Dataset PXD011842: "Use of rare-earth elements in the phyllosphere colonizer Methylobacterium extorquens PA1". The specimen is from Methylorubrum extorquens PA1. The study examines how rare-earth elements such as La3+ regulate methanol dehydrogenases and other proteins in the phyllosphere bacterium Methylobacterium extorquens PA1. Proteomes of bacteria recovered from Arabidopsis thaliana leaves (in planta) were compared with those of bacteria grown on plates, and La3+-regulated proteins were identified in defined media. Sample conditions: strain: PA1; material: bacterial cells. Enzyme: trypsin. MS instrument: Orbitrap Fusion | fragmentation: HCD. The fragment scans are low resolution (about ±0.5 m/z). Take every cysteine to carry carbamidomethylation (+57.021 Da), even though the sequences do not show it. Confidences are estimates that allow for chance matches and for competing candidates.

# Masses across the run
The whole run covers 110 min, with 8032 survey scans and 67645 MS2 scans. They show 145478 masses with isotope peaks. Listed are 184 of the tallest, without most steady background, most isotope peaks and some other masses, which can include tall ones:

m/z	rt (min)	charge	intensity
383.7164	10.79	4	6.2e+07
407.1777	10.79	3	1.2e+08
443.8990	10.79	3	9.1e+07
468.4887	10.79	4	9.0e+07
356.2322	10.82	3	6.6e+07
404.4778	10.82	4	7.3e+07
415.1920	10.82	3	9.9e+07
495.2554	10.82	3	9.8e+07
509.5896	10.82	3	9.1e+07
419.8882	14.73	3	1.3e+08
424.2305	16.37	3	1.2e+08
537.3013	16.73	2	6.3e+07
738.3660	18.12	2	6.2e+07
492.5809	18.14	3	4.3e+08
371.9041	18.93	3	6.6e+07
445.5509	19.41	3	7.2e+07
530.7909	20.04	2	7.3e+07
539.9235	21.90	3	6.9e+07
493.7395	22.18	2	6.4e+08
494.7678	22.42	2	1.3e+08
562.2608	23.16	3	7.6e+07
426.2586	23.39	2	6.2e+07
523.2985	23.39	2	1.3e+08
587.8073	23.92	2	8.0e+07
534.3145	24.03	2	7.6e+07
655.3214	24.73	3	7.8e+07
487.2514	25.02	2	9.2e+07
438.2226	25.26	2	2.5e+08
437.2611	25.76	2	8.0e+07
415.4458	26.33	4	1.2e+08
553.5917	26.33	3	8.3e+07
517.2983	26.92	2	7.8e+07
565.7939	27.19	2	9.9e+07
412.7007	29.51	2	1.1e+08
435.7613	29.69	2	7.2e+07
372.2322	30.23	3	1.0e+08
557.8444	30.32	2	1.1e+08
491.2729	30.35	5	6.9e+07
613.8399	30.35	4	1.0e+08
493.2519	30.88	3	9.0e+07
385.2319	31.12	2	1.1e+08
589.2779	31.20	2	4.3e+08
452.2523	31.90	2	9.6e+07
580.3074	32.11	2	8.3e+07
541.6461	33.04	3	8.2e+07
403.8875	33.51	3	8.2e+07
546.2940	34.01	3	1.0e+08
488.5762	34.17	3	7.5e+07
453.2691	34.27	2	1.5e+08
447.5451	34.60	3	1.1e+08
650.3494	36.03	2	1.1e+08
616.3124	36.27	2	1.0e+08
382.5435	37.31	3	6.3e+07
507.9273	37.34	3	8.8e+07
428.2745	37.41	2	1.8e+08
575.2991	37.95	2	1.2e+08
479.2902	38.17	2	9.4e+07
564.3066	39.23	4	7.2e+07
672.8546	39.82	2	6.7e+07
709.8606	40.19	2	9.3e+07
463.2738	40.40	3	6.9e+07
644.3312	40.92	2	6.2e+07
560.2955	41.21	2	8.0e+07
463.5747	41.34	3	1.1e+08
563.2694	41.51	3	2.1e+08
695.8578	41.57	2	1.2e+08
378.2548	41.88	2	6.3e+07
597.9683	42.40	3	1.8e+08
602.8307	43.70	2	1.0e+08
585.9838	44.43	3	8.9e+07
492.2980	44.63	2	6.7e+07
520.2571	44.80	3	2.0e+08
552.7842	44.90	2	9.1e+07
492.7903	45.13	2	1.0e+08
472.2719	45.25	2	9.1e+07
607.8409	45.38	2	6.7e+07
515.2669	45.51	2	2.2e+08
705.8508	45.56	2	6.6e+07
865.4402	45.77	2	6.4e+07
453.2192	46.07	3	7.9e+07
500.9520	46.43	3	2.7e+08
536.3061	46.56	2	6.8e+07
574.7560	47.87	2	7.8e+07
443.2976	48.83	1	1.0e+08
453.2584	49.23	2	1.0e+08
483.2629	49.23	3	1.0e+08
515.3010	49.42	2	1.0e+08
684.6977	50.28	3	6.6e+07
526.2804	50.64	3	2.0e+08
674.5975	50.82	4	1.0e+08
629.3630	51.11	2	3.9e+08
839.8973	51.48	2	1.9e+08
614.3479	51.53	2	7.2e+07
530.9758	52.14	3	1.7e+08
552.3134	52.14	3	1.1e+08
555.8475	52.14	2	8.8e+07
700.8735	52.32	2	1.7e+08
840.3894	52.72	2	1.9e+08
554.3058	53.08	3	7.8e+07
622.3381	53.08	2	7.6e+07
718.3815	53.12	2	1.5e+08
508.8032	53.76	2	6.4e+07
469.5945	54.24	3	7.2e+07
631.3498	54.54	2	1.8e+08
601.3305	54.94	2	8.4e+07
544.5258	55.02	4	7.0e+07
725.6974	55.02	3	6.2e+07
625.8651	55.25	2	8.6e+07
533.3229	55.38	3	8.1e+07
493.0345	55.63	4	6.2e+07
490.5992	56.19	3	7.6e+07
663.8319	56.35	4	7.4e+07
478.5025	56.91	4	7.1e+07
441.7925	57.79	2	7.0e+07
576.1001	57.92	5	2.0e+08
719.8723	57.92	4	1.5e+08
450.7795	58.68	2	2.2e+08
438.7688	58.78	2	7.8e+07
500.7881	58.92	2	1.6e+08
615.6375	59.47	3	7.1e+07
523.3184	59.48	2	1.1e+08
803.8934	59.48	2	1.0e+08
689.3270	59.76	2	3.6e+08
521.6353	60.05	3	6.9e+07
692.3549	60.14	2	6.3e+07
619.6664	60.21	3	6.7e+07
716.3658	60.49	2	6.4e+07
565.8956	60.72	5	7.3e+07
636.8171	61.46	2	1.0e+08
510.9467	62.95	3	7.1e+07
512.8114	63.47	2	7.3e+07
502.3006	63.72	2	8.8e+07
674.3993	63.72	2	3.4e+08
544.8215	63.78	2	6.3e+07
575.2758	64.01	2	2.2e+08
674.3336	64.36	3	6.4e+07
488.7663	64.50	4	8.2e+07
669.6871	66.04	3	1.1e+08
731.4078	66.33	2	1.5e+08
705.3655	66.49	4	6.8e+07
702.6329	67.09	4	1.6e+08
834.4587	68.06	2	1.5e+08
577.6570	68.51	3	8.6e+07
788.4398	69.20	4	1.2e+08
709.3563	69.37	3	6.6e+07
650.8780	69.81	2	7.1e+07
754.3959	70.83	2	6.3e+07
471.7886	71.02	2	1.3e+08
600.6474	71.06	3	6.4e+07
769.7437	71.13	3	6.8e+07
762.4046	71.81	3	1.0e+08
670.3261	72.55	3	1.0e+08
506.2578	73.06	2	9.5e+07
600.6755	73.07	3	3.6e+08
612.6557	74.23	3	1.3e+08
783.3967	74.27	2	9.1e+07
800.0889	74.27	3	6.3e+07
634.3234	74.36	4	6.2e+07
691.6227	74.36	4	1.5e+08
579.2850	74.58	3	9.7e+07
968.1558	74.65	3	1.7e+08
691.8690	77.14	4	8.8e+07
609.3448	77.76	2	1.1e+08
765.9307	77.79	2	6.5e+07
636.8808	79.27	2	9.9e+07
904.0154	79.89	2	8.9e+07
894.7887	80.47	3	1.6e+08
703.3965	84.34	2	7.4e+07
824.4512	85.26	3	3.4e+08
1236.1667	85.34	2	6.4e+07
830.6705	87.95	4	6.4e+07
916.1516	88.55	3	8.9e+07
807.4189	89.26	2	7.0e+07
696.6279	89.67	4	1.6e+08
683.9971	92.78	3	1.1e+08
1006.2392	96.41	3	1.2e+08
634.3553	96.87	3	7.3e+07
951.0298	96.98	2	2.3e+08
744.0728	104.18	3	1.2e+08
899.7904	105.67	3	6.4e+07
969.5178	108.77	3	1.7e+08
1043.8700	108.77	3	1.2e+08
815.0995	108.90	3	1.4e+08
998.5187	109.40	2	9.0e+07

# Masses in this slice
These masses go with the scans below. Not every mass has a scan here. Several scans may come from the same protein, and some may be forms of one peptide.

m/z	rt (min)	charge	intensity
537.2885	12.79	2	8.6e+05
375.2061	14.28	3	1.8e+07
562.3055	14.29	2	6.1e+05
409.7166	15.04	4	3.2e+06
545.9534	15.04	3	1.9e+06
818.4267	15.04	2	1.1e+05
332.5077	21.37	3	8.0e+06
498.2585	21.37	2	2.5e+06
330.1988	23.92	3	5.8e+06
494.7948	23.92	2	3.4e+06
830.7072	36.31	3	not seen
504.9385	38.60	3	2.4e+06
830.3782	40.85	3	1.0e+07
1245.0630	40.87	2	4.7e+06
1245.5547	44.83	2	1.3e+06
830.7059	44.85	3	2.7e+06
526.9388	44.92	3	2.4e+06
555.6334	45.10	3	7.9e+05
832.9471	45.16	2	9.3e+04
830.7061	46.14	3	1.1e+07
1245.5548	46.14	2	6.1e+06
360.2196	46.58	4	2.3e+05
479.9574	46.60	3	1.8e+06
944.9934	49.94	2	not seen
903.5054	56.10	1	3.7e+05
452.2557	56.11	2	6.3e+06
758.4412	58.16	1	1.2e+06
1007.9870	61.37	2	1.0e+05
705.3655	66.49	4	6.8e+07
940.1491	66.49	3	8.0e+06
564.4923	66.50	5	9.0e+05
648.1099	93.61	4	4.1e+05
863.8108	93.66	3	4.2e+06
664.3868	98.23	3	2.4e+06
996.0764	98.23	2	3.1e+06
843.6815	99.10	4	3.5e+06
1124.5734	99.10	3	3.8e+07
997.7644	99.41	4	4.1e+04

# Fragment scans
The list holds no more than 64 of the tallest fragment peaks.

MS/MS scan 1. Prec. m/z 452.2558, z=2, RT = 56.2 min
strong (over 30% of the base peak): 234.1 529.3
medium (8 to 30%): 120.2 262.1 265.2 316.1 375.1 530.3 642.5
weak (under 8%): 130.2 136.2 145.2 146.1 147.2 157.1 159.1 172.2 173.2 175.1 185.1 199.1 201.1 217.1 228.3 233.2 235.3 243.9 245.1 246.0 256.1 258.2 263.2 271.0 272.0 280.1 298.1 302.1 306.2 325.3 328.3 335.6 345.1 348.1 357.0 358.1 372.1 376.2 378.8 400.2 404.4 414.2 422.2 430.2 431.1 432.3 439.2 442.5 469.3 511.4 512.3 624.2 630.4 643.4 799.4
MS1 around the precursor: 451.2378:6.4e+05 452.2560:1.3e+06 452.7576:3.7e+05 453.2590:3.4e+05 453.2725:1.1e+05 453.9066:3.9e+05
Likeliest peptide: [+43.0058]-TIRDLSR
Certainty: 0.90
Runners-up: NFLPSIGR, 0.05
More than one sequence is compatible with the scan.
Protein: Nitrate- and nitrite sensing domain-containing protein (KEC54_21955, A0AAX3WEB7, Methylorubrum extorquens)
Interpreted peaks for the first candidate: b(1) = 145.2 | y(1)-H2O = 157.1 | y(1) = 175.1 | y(2)-NH3 = 245.1 | b(2) = 258.2 | y(2) = 262.1 | b(4)(2+) = 265.2 | y(3) = 375.1 | y(3)+i = 376.2 | b(3) = 414.2 | b(4)-NH3 = 512.3 | b(4) = 529.3 | b(4)+i = 530.3 | b(5)-H2O = 624.2 | b(5) = 642.5 | b(5)+i = 643.4

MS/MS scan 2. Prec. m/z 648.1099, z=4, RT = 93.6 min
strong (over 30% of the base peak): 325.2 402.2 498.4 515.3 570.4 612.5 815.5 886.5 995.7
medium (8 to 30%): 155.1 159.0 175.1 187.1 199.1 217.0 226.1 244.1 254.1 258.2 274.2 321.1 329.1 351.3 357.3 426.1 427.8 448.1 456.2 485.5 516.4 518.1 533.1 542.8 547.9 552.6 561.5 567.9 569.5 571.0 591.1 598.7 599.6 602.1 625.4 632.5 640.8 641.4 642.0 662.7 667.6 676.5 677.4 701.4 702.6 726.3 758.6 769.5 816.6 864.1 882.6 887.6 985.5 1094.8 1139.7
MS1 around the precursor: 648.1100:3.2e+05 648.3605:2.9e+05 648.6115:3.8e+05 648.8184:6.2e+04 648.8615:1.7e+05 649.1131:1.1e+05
Likeliest peptide: TDPERGLILVEGAVPGVAGGWIQVR
Certainty: 0.99
Protein: Large ribosomal subunit protein uL3 (rplC, A9W4Q1, Methylorubrum extorquens)
Interpreted peaks: imm(W) = 159.0 | y(1) = 175.1 | b(2)-H2O = 199.1 | y(4)(2+) = 258.2 | y(2) = 274.2 | y(5)(2+) = 351.3 | y(3) = 402.2 | b(9)(2+) = 498.4 | y(4) = 515.3 | y(4)+i = 516.4 | b(10)(2+) = 547.9 | y(11)(2+) = 570.4 | b(11)(2+) = 612.5 | b(12)(2+) = 640.8 | b(13)(2+) = 676.5 | y(5) = 701.4 | y(5)+i = 702.6 | b(14)(2+) = 726.3 | y(6) = 758.6 | b(7) = 769.5 | y(7) = 815.5 | y(7)+i = 816.6 | b(8) = 882.6 | y(8) = 886.5 | y(8)+i = 887.6 | y(9) = 985.5 | b(9) = 995.7 | b(22)(2+) or b(10) = 1094.8 | y(11) = 1139.7

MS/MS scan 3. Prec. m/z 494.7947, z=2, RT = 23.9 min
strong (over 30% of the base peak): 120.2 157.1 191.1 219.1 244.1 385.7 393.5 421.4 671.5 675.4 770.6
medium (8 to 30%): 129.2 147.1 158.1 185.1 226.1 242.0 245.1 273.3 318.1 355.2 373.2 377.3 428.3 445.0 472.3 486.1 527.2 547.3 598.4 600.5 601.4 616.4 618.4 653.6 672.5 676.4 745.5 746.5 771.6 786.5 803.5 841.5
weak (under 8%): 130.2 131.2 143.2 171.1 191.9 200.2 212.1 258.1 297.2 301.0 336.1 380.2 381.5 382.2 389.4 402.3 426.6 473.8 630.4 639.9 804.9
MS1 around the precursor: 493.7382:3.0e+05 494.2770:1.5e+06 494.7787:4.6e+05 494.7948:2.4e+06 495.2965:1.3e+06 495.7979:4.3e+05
Likeliest peptide: FAVAKVEPK
Certainty: 0.99
Protein: Large ribosomal subunit protein uL3 (rplC, A9W4Q1, Methylorubrum extorquens)
Interpreted peaks: y(1)-H2O = 129.2 | y(1) = 147.1 | a(2) = 191.1 | b(2) = 219.1 | y(2)-H2O = 226.1 | y(2) = 244.1 | b(3) = 318.1 | y(3)-H2O = 355.2 | y(3) = 373.2 | y(7)(2+) = 385.7 | b(4) = 389.4 | y(8)(2+) = 421.4 | y(4) = 472.3 | p-H2O(2+) = 486.1 | b(6)-H2O = 598.4 | y(5) = 600.5 | y(5)+i = 601.4 | b(6) = 616.4 | y(6) = 671.5 | y(6)+i = 672.5 | b(7) = 745.5 | b(7)+i = 746.5 | y(7) = 770.6 | y(7)+i = 771.6 | y(8) = 841.5

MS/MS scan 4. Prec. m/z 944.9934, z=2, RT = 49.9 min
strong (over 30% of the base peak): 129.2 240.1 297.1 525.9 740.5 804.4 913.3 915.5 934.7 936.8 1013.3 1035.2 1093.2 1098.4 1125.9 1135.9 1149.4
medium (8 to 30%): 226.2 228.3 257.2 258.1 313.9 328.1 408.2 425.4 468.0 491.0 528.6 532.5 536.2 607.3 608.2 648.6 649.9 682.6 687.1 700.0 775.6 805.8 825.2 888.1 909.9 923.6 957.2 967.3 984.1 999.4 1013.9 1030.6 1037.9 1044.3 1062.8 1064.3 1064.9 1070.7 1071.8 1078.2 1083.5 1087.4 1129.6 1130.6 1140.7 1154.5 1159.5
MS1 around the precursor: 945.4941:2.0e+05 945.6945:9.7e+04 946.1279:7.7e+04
Likeliest peptide: no peptide assigned

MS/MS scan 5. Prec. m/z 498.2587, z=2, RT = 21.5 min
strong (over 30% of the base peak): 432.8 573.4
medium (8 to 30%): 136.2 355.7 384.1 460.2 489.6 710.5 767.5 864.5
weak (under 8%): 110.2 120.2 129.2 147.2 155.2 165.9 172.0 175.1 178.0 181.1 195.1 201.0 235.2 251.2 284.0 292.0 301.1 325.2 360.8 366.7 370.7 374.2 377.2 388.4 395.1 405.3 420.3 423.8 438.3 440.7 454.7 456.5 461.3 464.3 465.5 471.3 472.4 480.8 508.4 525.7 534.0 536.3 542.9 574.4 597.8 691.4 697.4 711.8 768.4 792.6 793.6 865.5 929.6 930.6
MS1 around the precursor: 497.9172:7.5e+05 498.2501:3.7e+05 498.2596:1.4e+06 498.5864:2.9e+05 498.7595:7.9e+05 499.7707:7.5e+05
Likeliest peptide: MPGHLGVER
Certainty: 0.99
Protein: Large ribosomal subunit protein uL3 (rplC, A9W4Q1, Methylorubrum extorquens)
Interpreted peaks: imm(H) = 110.2 | y(6)(2+) = 355.7 | y(7)(2+) = 384.1 | b(4)-H2O = 405.3 | y(8)(2+) = 432.8 | y(4) = 460.2 | y(4)+i = 461.3 | p-H2O(2+) = 489.6 | b(5) = 536.3 | y(5) = 573.4 | y(5)+i = 574.4 | y(6) = 710.5 | y(7) = 767.5 | y(7)+i = 768.4 | y(8) = 864.5 | y(8)+i = 865.5

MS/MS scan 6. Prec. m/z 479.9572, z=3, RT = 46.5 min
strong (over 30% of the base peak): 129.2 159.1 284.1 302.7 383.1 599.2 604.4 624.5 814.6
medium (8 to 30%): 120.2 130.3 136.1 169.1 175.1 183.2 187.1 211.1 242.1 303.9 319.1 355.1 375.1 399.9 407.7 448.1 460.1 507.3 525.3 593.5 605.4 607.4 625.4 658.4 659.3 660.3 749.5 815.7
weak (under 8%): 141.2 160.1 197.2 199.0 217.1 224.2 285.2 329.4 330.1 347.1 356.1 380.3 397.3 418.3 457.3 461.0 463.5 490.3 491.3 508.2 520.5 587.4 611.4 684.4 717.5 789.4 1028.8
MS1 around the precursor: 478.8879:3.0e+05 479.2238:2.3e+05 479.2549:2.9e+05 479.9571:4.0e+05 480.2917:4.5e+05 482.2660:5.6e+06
Likeliest peptide: KLPADVPLPGKFR
Certainty: 0.99
Protein: Large ribosomal subunit protein uL3 (rplC, A9W4Q1, Methylorubrum extorquens)
Interpreted peaks: imm(F) = 120.2 | y(1) = 175.1 | b(2)-H2O = 224.2 | b(2) = 242.1 | y(5)(2+) = 302.7 | y(11)(3+) = 399.9 | y(7)(2+) = 407.7 | y(4)-NH3 = 490.3 | y(4) = 507.3 | b(5) = 525.3 | y(5)-NH3 = 587.4 | y(11)(2+) = 599.2 | y(5) = 604.4 | y(5)+i = 605.4 | b(6) = 624.5 | b(6)+i = 625.4 | y(6) = 717.5 | y(7) = 814.6 | y(7)+i = 815.7 | y(9) = 1028.8

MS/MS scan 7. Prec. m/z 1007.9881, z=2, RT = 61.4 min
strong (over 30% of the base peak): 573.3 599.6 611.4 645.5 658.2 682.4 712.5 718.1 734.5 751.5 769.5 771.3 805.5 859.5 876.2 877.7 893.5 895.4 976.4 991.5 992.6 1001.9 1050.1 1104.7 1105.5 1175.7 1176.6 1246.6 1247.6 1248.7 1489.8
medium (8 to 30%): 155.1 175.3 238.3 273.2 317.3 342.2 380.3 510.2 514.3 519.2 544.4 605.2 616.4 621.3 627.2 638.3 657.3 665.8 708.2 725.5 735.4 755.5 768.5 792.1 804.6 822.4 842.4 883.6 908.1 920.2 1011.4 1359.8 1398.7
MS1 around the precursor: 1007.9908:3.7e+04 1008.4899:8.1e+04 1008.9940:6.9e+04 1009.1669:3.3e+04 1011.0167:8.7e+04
Likeliest peptide: AAGPTEEIAALDAANTSDAAR
Certainty: 0.99
Protein: Nitrate- and nitrite sensing domain-containing protein (KEC54_21955, A0AAX3WEB7, Methylorubrum extorquens)
Interpreted peaks: y(1) = 175.3 | y(3) = 317.3 | b(5)-H2O = 380.3 | y(5) = 519.2 | b(7)-H2O = 638.3 | y(7) = 734.5 | y(7)+i = 735.4 | b(8)-H2O = 751.5 | b(8) = 769.5 | y(8) = 805.5 | b(9)-H2O = 822.4 | y(9) = 876.2 | a(10) = 883.6 | b(10)-H2O = 893.5 | y(10) = 991.5 | y(11) = 1104.7 | y(12) = 1175.7 | y(12)+i = 1176.6 | y(13) = 1246.6 | y(14) = 1359.8

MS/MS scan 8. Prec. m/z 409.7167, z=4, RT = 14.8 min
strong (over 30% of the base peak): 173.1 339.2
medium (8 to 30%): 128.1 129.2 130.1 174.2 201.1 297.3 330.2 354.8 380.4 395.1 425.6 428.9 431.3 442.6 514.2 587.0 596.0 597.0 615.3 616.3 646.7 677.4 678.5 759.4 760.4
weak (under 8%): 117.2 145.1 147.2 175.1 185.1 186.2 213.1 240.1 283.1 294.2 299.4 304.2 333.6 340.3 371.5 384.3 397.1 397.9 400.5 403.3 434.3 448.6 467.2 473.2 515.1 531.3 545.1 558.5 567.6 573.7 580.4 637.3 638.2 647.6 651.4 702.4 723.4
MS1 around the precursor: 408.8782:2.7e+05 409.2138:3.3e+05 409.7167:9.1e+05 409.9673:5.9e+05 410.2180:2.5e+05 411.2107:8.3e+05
Likeliest peptide: SIGSTGGRQDPGKTFK
Certainty: 0.99
Protein: Large ribosomal subunit protein uL3 (rplC, A9W4Q1, Methylorubrum extorquens)
Interpreted peaks: y(1) = 147.2 | a(2) = 173.1 | b(2) = 201.1 | b(3)-H2O = 240.1 | y(2) = 294.2 | y(6)(2+) = 339.2 | y(3) = 395.1 | y(12)(3+) = 431.3 | y(5) = 580.4 | y(11)-H2O(2+) = 587.0 | y(11)(2+) = 596.0 | y(12)(2+) = 646.7 | y(6) = 677.4 | y(6)+i = 678.5

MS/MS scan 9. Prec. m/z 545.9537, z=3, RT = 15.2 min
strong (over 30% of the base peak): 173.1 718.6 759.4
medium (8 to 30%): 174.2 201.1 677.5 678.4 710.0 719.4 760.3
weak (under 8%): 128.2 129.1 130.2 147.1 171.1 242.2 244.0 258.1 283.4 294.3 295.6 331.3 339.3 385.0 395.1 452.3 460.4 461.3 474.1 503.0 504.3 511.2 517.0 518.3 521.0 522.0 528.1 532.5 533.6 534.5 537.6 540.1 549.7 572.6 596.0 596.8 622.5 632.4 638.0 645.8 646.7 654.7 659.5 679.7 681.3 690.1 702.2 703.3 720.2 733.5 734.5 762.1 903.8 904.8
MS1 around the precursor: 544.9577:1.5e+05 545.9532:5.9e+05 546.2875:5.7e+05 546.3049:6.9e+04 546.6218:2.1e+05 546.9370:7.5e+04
The same neutral mass as scan 8, at another charge and at about the same time. The peaks in common include scan 8's b(2), y(1), y(2), y(3), y(6) and y(11)(2+).
Likeliest peptide: SIGSTGGRQDPGKTFK
Certainty: 0.99
Protein: Large ribosomal subunit protein uL3 (rplC, A9W4Q1, Methylorubrum extorquens)
Interpreted peaks: y(1) = 147.1 | a(2) = 173.1 | b(2) = 201.1 | b(3) = 258.1 | y(2) = 294.3 | y(3) = 395.1 | y(11)(2+) = 596.0 | y(6) = 677.5 | y(6)+i = 678.4 | y(13)(2+) = 690.1 | y(14)(2+) = 718.6

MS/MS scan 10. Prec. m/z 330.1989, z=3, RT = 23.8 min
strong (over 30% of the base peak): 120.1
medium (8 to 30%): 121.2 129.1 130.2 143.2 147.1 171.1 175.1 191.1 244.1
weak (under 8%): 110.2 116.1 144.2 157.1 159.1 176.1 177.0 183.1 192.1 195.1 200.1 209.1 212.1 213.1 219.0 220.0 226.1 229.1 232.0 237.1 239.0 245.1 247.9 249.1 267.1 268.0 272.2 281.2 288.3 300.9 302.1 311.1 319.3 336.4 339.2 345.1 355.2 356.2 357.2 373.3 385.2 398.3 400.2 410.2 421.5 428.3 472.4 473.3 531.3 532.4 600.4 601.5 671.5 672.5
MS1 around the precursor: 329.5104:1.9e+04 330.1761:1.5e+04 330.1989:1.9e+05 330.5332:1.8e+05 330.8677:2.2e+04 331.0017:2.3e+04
Same neutral mass as scan 3, in a different charge state and at about the same time. Shared peaks include scan 3's y(1), y(2), y(4), y(5) and y(6).
Likeliest peptide: FAVAKVEPK
Certainty: 0.99
Protein: Large ribosomal subunit protein uL3 (rplC, A9W4Q1, Methylorubrum extorquens)
Interpreted peaks: imm(F) = 120.1 | y(1)-H2O = 129.1 | y(1) = 147.1 | a(2) = 191.1 | y(2) = 244.1 | y(6)(2+) = 336.4 | y(4) = 472.4 | y(4)+i = 473.3 | y(5) = 600.4 | y(5)+i = 601.5 | y(6) = 671.5

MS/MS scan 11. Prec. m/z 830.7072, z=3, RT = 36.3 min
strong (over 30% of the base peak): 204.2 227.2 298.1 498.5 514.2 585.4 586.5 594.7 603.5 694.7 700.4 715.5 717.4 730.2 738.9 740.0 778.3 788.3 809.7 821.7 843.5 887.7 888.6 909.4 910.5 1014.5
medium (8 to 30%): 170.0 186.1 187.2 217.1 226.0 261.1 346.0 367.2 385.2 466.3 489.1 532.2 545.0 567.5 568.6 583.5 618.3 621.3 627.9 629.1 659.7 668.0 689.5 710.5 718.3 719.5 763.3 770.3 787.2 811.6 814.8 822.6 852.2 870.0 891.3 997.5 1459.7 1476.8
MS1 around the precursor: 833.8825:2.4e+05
Likeliest peptide: FREN[+0.9840]GSAGASQVEAAPEAPASEENA
Certainty: 0.80
Protein: Large ribosomal subunit protein uL3 (rplC, A9W4Q1, Methylorubrum extorquens), if the peptide is right
Interpreted peaks: y(2)-H2O = 186.1 | y(2)-NH3 = 187.2 | y(2) = 204.2 | b(3)(2+) = 217.1 | y(5)-NH3 = 532.2 | b(12)(2+) = 603.5 | b(13)(2+) = 668.0 | y(7) = 717.4 | y(7)+i = 718.3 | b(15)(2+) = 738.9 | b(7) = 763.3 | y(8)-H2O = 770.3 | y(8) = 788.3 | b(17)(2+) = 852.2 | b(18)(2+) = 887.7 | b(9) = 891.3 | y(10)-NH3 = 997.5 | y(10) = 1014.5 | b(15) = 1476.8

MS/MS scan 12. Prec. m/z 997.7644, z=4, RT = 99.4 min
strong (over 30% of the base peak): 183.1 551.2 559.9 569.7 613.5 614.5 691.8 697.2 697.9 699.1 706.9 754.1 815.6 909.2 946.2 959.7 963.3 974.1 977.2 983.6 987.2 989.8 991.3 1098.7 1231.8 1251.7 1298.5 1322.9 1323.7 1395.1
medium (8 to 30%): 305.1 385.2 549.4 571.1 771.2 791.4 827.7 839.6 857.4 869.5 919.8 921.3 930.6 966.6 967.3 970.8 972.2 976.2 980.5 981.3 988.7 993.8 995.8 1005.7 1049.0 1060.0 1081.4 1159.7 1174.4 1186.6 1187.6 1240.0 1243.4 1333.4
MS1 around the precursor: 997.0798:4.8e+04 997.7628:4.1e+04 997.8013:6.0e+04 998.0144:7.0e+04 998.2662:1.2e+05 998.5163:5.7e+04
Likeliest peptide: LAEFRVSEDALIPVGAEITADHFIPGQFVDVTGTSTGK
Certainty: 0.75
Protein: Large ribosomal subunit protein uL3 (rplC, A9W4Q1, Methylorubrum extorquens), if the peptide is right
Interpreted peaks: y(3) = 305.1 | b(10)(2+) = 559.9 | y(15)(2+) = 754.1 | b(14)(2+) = 771.2 | y(16)(2+) = 827.7 | y(27)(3+) = 919.8 | y(29)(3+) = 981.3 | b(11) = 1231.8 | b(24)(2+) = 1298.5 | y(26)(2+) = 1322.9

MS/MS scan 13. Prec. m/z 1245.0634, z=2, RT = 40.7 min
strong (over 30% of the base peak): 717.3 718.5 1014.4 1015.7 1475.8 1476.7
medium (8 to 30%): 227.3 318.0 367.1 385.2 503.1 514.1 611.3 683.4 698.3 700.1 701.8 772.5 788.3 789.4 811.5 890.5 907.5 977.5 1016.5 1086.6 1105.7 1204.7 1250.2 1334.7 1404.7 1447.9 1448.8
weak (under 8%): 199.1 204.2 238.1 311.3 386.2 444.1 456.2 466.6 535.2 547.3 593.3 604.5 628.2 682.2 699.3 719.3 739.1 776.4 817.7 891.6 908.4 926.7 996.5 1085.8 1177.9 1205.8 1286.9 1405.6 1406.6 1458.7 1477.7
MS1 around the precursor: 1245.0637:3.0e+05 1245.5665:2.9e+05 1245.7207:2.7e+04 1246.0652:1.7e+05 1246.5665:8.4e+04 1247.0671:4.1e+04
Likeliest peptide: FRENGSAGASQVEAAPEAPASEENA
Certainty: 0.90
Protein: Large ribosomal subunit protein uL3 (rplC, A9W4Q1, Methylorubrum extorquens)
Interpreted peaks: y(2) = 204.2 | y(4)-H2O = 444.1 | b(4) = 547.3 | y(7) = 717.3 | y(8) = 788.3 | b(9) = 890.5 | b(9)+i = 891.6 | b(10) = 977.5 | y(10)-H2O = 996.5 | y(10) = 1014.4 | b(11) = 1105.7 | b(12) = 1204.7 | b(12)+i = 1205.8 | b(14) = 1404.7 | b(14)+i = 1405.6 | b(15)-NH3 = 1458.7 | b(15) = 1475.8 | b(15)+i = 1476.7

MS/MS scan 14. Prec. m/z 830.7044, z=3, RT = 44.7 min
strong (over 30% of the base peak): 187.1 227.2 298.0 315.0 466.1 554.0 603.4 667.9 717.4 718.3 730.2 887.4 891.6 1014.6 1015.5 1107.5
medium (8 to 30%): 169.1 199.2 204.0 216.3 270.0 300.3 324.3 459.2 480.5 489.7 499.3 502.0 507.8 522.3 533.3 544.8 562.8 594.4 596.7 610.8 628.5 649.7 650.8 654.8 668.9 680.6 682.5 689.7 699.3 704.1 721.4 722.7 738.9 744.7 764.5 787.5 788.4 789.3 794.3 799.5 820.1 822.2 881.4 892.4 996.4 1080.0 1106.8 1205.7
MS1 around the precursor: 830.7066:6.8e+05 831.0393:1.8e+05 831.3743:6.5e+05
Compared with scan 13, the neutral mass is about 0.98 Da heavier. Shared peaks include scan 13's y(2), y(7), y(8) and y(10).
Likeliest peptide: FREN[+0.9840]GSAGASQVEAAPEAPASEENA
Certainty: 0.85
Protein: Large ribosomal subunit protein uL3 (rplC, A9W4Q1, Methylorubrum extorquens)
Interpreted peaks: y(2) = 204.0 | b(10)(2+) = 489.7 | b(11)(2+) = 554.0 | b(12)-H2O(2+) = 594.4 | b(12)(2+) = 603.4 | b(13)(2+) = 667.9 | y(7) = 717.4 | b(15)-H2O(2+) = 730.2 | b(15)(2+) = 738.9 | b(16)(2+) = 787.5 | y(8) = 788.4 | b(18)(2+) = 887.4 | b(9) = 891.6 | b(9)+i = 892.4 | y(10)-H2O = 996.4 | y(10) = 1014.6 | y(10)+i = 1015.5 | b(22)(2+) = 1080.0 | b(12) = 1205.7

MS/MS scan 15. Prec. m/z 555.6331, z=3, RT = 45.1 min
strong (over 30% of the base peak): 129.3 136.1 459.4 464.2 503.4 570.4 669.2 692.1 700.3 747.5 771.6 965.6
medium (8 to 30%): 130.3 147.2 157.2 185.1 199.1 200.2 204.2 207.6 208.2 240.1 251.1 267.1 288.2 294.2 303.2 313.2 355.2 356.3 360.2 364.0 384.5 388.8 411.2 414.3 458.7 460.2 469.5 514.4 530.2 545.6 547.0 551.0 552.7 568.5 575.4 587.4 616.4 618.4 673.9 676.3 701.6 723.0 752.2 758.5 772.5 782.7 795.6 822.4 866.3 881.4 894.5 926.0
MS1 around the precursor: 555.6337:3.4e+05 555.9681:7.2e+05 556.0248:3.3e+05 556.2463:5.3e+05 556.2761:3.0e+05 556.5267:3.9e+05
Likeliest peptide: TTEKDGYVALQVGVGK
Certainty: 0.99
Protein: Large ribosomal subunit protein uL3 (rplC, A9W4Q1, Methylorubrum extorquens)
Interpreted peaks: y(1)-H2O = 129.3 | imm(Y) = 136.1 | y(1) = 147.2 | b(2)-H2O = 185.1 | y(2) = 204.2 | b(5)(2+) = 288.2 | y(3) = 303.2 | y(4) = 360.2 | y(5) = 459.4 | b(5) = 575.4 | y(6) = 587.4 | y(7) = 700.3 | y(8) = 771.6 | y(8)+i = 772.5 | y(15)(2+) = 782.7 | b(7) = 795.6 | b(8) = 894.5 | b(9) = 965.6

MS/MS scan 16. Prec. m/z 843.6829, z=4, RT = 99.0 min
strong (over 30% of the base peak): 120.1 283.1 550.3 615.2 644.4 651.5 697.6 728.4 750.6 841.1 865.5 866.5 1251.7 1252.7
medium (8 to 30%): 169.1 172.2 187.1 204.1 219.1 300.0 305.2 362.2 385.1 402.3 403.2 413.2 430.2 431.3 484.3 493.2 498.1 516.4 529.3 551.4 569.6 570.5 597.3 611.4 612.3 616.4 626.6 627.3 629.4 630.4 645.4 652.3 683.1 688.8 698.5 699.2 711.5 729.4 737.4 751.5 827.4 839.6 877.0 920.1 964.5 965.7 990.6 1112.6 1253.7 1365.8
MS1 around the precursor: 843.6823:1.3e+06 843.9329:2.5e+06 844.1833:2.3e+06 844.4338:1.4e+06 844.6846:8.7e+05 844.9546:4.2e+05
Likeliest peptide: VSEDALIPVGAEITADHFIPGQFVDVTGTSTGK
Certainty: 0.90
Protein: Large ribosomal subunit protein uL3 (rplC, A9W4Q1, Methylorubrum extorquens)
Interpreted peaks: imm(F) = 120.1 | b(2)-H2O = 169.1 | b(2) = 187.1 | y(2) = 204.1 | y(3) = 305.2 | b(4) = 431.3 | b(5)-H2O = 484.3 | y(6) = 550.3 | y(6)+i = 551.4 | b(6)-H2O = 597.3 | b(6) = 615.2 | y(7) = 651.5 | y(7)+i = 652.3 | y(14)(2+) = 697.6 | b(7) = 728.4 | b(7)+i = 729.4 | y(8) = 750.6 | y(8)+i = 751.5 | y(16)(2+) = 827.4 | p-H2O(4+) = 839.6 | y(9) = 865.5 | y(9)+i = 866.5 | y(27)(3+) = 920.1 | y(10) = 964.5 | y(10)+i = 965.7

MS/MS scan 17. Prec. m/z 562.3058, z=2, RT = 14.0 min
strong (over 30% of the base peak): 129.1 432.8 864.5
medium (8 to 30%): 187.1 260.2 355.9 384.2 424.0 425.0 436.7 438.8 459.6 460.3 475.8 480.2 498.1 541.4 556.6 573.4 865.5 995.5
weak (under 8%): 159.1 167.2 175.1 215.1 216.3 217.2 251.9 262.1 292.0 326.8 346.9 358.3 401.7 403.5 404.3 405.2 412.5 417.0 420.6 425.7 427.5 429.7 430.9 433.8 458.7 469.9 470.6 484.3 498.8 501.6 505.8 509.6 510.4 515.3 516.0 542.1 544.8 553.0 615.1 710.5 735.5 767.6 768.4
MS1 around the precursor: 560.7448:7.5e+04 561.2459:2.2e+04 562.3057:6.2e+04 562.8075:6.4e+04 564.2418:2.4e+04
Relative to scan 5, the neutral mass is about 128.09 Da heavier. Shared peaks include scan 5's y(4), y(5), y(6), y(6)(2+), y(7), y(7)(2+), y(8) and y(8)(2+).
Likeliest peptide: KMPGHLGVER
Certainty: 0.99
Protein: Large ribosomal subunit protein uL3 (rplC, A9W4Q1, Methylorubrum extorquens)
Interpreted peaks: y(1) = 175.1 | b(2) = 260.2 | y(6)(2+) = 355.9 | y(7)(2+) = 384.2 | y(8)(2+) = 432.8 | y(4) = 460.3 | y(5) = 573.4 | y(6) = 710.5 | y(7) = 767.6 | y(8) = 864.5 | y(8)+i = 865.5 | y(9) = 995.5

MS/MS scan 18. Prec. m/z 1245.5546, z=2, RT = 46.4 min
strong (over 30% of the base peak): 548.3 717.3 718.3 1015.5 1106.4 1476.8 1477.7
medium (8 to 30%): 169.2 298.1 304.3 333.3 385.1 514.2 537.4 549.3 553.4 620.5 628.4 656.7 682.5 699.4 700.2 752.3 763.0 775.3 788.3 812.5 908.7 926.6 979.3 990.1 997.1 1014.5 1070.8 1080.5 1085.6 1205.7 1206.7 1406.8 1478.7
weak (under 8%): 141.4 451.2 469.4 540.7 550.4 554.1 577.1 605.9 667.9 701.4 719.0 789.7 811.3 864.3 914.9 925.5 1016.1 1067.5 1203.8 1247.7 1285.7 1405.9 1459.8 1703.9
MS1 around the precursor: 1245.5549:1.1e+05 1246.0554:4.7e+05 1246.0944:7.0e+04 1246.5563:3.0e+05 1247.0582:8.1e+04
Same neutral mass as scan 14, at another charge, but 2 min later. Shared peaks include scan 14's b(12), b(13)(2+), y(7), y(8) and y(10).
Likeliest peptide: FREN[+0.9840]GSAGASQVEAAPEAPASEENA
Certainty: 0.95
Protein: Large ribosomal subunit protein uL3 (rplC, A9W4Q1, Methylorubrum extorquens)
Interpreted peaks: b(2) = 304.3 | y(3) = 333.3 | b(4) = 548.3 | y(6) = 620.5 | b(13)(2+) = 667.9 | y(7)-H2O = 699.4 | y(7) = 717.3 | y(7)+i = 718.3 | y(8) = 788.3 | y(10) = 1014.5 | b(21)(2+) = 1015.5 | y(11)-H2O = 1067.5 | y(11) = 1085.6 | b(11) = 1106.4 | b(12) = 1205.7 | b(12)+i = 1206.7 | y(13) = 1285.7 | b(14) = 1405.9 | b(15)-NH3 = 1459.8 | b(15) = 1476.8 | b(15)+i = 1477.7

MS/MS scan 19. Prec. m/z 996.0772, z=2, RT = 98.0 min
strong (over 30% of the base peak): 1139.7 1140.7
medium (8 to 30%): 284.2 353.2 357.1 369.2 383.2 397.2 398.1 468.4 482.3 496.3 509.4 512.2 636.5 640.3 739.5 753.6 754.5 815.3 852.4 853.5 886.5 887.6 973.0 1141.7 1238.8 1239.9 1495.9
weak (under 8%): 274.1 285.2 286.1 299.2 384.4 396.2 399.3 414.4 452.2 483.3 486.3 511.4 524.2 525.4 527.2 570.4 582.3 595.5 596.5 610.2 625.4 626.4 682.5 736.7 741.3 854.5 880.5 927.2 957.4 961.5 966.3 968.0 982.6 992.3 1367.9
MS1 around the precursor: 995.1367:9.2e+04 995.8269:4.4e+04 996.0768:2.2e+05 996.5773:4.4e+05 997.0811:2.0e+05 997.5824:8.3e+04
Against scan 2, the neutral mass is about 598.27 Da lighter. Shared peaks include scan 2's y(2), y(7), y(8), y(11) and y(11)(2+). Shifted by that mass: scan 2's b(8) to 284.2 (b(3) here), b(9) to 397.2 (b(4) here).
Likeliest peptide: GLILVEGAVPGVAGGWIQVR
Certainty: 0.99
Protein: Large ribosomal subunit protein uL3 (rplC, A9W4Q1, Methylorubrum extorquens)
Interpreted peaks: y(2) = 274.1 | b(3) = 284.2 | a(4) = 369.2 | b(4) = 397.2 | a(5) = 468.4 | b(5) = 496.3 | y(11)(2+) = 570.4 | b(6) = 625.4 | b(7) = 682.5 | y(15)-H2O(2+) = 739.5 | y(6)-NH3 = 741.3 | b(8) = 753.6 | y(7) = 815.3 | b(9) = 852.4 | y(8) = 886.5 | y(11) = 1139.7 | y(12) = 1238.8 | y(12)+i = 1239.9 | y(15) = 1495.9

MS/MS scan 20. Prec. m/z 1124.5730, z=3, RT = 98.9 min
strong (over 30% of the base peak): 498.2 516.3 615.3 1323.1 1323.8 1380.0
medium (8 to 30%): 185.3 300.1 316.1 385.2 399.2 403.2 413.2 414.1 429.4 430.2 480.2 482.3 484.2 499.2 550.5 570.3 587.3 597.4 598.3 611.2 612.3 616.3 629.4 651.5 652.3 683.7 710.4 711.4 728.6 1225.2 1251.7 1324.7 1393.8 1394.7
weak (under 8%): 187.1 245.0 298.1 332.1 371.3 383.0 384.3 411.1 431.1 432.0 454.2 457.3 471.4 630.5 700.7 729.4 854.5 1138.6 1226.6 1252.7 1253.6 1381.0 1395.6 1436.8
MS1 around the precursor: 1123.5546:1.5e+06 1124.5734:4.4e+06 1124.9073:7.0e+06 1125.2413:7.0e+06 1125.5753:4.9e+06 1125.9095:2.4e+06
The same neutral mass as scan 16, in a different charge state and at about the same time. The peaks in common include that scan's b(6), b(7), y(6) and y(7).
Likeliest peptide: VSEDALIPVGAEITADHFIPGQFVDVTGTSTGK
Certainty: 0.90
Protein: Large ribosomal subunit protein uL3 (rplC, A9W4Q1, Methylorubrum extorquens)
Interpreted peaks: b(3) = 316.1 | a(4) = 403.2 | b(5)-H2O = 484.2 | y(6) = 550.5 | b(6)-H2O = 597.4 | b(6)-H2O+i = 598.3 | b(6) = 615.3 | b(6)+i = 616.3 | y(7) = 651.5 | b(7)-H2O = 710.4 | b(7) = 728.6 | b(7)+i = 729.4 | y(26)(2+) = 1323.1 | y(14) = 1393.8 | y(14)+i = 1394.7

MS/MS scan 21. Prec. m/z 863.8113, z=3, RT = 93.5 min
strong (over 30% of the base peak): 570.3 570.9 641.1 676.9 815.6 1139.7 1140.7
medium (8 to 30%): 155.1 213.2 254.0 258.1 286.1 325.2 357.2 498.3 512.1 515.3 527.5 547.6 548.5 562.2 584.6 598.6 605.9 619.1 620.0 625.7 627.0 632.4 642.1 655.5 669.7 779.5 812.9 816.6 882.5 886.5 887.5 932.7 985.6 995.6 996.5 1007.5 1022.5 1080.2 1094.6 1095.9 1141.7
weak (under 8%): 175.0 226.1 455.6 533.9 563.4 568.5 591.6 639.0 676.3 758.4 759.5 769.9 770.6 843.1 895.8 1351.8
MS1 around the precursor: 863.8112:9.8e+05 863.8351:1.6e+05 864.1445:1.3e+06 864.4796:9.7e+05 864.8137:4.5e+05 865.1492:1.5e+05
The same neutral mass as scan 2, at another charge and at about the same time. Shared peaks include scan 2's y(1), y(4), y(6), y(7), y(8), y(9), y(11) and y(11)(2+).
Likeliest peptide: TDPERGLILVEGAVPGVAGGWIQVR
Certainty: 0.99
Protein: Large ribosomal subunit protein uL3 (rplC, A9W4Q1, Methylorubrum extorquens)
Interpreted peaks: y(1) = 175.0 | a(3) = 286.1 | b(9)(2+) or y(4)-NH3 = 498.3 | y(4) = 515.3 | y(11)(2+) = 570.3 | y(12)(2+) = 620.0 | b(12)(2+) = 641.1 | y(13)(2+) = 655.5 | b(13)(2+) = 676.3 | y(6) = 758.4 | y(22)(3+) = 759.5 | y(7) = 815.6 | y(7)+i = 816.6 | b(8) = 882.5 | y(8) = 886.5 | y(9) = 985.6 | b(9) = 995.6 | b(9)+i = 996.5 | b(10) or b(22)(2+) = 1094.6 | y(11) = 1139.7 | y(11)+i = 1140.7 | b(13) = 1351.8

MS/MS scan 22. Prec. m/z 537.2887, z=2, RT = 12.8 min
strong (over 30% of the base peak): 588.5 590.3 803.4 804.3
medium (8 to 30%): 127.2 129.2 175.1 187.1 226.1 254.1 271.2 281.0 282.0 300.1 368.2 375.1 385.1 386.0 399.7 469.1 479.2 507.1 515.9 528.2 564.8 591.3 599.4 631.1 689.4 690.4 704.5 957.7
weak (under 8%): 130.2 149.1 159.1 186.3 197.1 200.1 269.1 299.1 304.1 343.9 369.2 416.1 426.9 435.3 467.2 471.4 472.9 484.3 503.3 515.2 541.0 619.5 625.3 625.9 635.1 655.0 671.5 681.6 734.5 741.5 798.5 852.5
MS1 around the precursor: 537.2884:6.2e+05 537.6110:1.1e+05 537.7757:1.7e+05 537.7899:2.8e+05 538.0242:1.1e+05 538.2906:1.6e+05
Likeliest peptide: [+43.0058]-VKNVSQAER
Certainty: 0.80
Runners-up: VK[+43.0058]NVSQAER, 0.10
The doubt is over which residue is modified.
Protein: Large ribosomal subunit protein uL3 (rplC, A9W4Q1, Methylorubrum extorquens)
Interpreted peaks for the first candidate: y(1) = 175.1 | b(2)-NH3 = 254.1 | b(2) = 271.2 | y(2) = 304.1 | b(3)-NH3 = 368.2 | b(3)-NH3+i = 369.2 | y(3) = 375.1 | b(3) = 385.1 | b(4)-NH3 = 467.2 | b(4) = 484.3 | y(4) = 503.3 | p-H2O(2+) = 528.2 | y(5) = 590.3 | y(5)+i = 591.3 | y(6) = 689.4 | y(6)+i = 690.4 | y(7) = 803.4 | y(7)+i = 804.3

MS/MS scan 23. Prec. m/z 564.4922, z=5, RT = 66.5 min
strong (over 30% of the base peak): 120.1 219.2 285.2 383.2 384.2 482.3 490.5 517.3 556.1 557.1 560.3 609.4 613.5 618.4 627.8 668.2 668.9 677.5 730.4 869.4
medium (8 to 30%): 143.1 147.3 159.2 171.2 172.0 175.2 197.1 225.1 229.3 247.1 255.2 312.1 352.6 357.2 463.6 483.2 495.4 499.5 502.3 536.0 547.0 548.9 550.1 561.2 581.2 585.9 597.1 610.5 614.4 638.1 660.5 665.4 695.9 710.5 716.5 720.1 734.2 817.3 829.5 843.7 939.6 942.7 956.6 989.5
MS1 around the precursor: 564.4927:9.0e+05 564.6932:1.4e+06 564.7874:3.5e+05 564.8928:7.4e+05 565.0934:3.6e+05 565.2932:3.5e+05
Likeliest peptide: VFTDAGEHVPVTVLQIDQCQVVAHR
Certainty: 0.99
Protein: Large ribosomal subunit protein uL3 (rplC, A9W4Q1, Methylorubrum extorquens)
Interpreted peaks: imm(F) = 120.1 | y(1) = 175.2 | a(2) = 219.2 | b(2) = 247.1 | y(2) = 312.1 | y(3) = 383.2 | y(4) = 482.3 | y(4)+i = 483.2 | y(8)(2+) = 499.5 | y(5) = 581.2 | y(10)(2+) = 613.5 | b(12)-H2O(2+) = 618.4 | b(12)(2+) = 627.8 | y(12)(2+) = 734.2 | y(7) = 869.4 | b(9) = 956.6

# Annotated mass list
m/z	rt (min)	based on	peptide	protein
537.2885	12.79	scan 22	[+43.0058]-VKNVSQAER (site uncertain)	rplC
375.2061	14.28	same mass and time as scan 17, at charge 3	KMPGHLGVER	rplC
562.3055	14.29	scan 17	KMPGHLGVER	rplC
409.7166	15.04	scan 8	SIGSTGGRQDPGKTFK	rplC
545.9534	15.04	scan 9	SIGSTGGRQDPGKTFK	rplC
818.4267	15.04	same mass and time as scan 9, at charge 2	SIGSTGGRQDPGKTFK	rplC
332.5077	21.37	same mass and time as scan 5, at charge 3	MPGHLGVER	rplC
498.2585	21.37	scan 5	MPGHLGVER	rplC
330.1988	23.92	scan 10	FAVAKVEPK	rplC
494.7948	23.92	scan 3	FAVAKVEPK	rplC
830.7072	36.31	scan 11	FREN[+0.9840]GSAGASQVEAAPEAPASEENA (uncertain)	rplC, if the peptide is right
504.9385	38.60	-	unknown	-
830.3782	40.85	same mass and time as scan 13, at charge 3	FRENGSAGASQVEAAPEAPASEENA	rplC
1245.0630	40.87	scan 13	FRENGSAGASQVEAAPEAPASEENA	rplC
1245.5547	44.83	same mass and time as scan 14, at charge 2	FREN[+0.9840]GSAGASQVEAAPEAPASEENA	rplC
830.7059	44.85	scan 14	FREN[+0.9840]GSAGASQVEAAPEAPASEENA	rplC
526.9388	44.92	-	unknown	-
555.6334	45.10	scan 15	TTEKDGYVALQVGVGK	rplC
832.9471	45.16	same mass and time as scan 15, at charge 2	TTEKDGYVALQVGVGK	rplC
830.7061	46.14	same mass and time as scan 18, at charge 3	FREN[+0.9840]GSAGASQVEAAPEAPASEENA	rplC
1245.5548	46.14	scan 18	FREN[+0.9840]GSAGASQVEAAPEAPASEENA	rplC
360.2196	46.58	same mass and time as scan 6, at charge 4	KLPADVPLPGKFR	rplC
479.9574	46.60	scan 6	KLPADVPLPGKFR	rplC
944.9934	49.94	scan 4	unknown	-
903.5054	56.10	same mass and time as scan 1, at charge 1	[+43.0058]-TIRDLSR	Nitrate- and nitrite sensing domain-containing protein (A0AAX3WEB7)
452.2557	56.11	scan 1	[+43.0058]-TIRDLSR	Nitrate- and nitrite sensing domain-containing protein (A0AAX3WEB7)
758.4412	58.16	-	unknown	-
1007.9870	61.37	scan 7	AAGPTEEIAALDAANTSDAAR	Nitrate- and nitrite sensing domain-containing protein (A0AAX3WEB7)
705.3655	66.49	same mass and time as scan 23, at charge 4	VFTDAGEHVPVTVLQIDQCQVVAHR	rplC
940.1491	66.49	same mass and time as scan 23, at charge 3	VFTDAGEHVPVTVLQIDQCQVVAHR	rplC
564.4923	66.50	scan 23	VFTDAGEHVPVTVLQIDQCQVVAHR	rplC
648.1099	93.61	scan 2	TDPERGLILVEGAVPGVAGGWIQVR	rplC
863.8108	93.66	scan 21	TDPERGLILVEGAVPGVAGGWIQVR	rplC
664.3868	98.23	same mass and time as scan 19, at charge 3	GLILVEGAVPGVAGGWIQVR	rplC
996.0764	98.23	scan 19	GLILVEGAVPGVAGGWIQVR	rplC
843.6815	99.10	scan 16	VSEDALIPVGAEITADHFIPGQFVDVTGTSTGK	rplC
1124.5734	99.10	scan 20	VSEDALIPVGAEITADHFIPGQFVDVTGTSTGK	rplC
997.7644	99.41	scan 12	LAEFRVSEDALIPVGAEITADHFIPGQFVDVTGTSTGK (uncertain)	rplC, if the peptide is right

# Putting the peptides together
- Scans 1 and 7: 2 peptides of Nitrate- and nitrite sensing domain-containing protein (KEC54_21955, A0AAX3WEB7, Methylorubrum extorquens). These scans cover residues 224-244 and 591-597 of its 679 residues.
- Scans 2, 3, 5, 6, 8, 9, 10, 13, 14, 15, 16, 17, 18, 19, 20, 21, 22 and 23: 12 peptides of Large ribosomal subunit protein uL3 (rplC, A9W4Q1, Methylorubrum extorquens). These scans cover residues 15-55, 58-66, 69-77, 85-117, 143-158, 161-170, 181-205 and 211-246 of its 246 residues. Scans 11 and 12 may belong here too.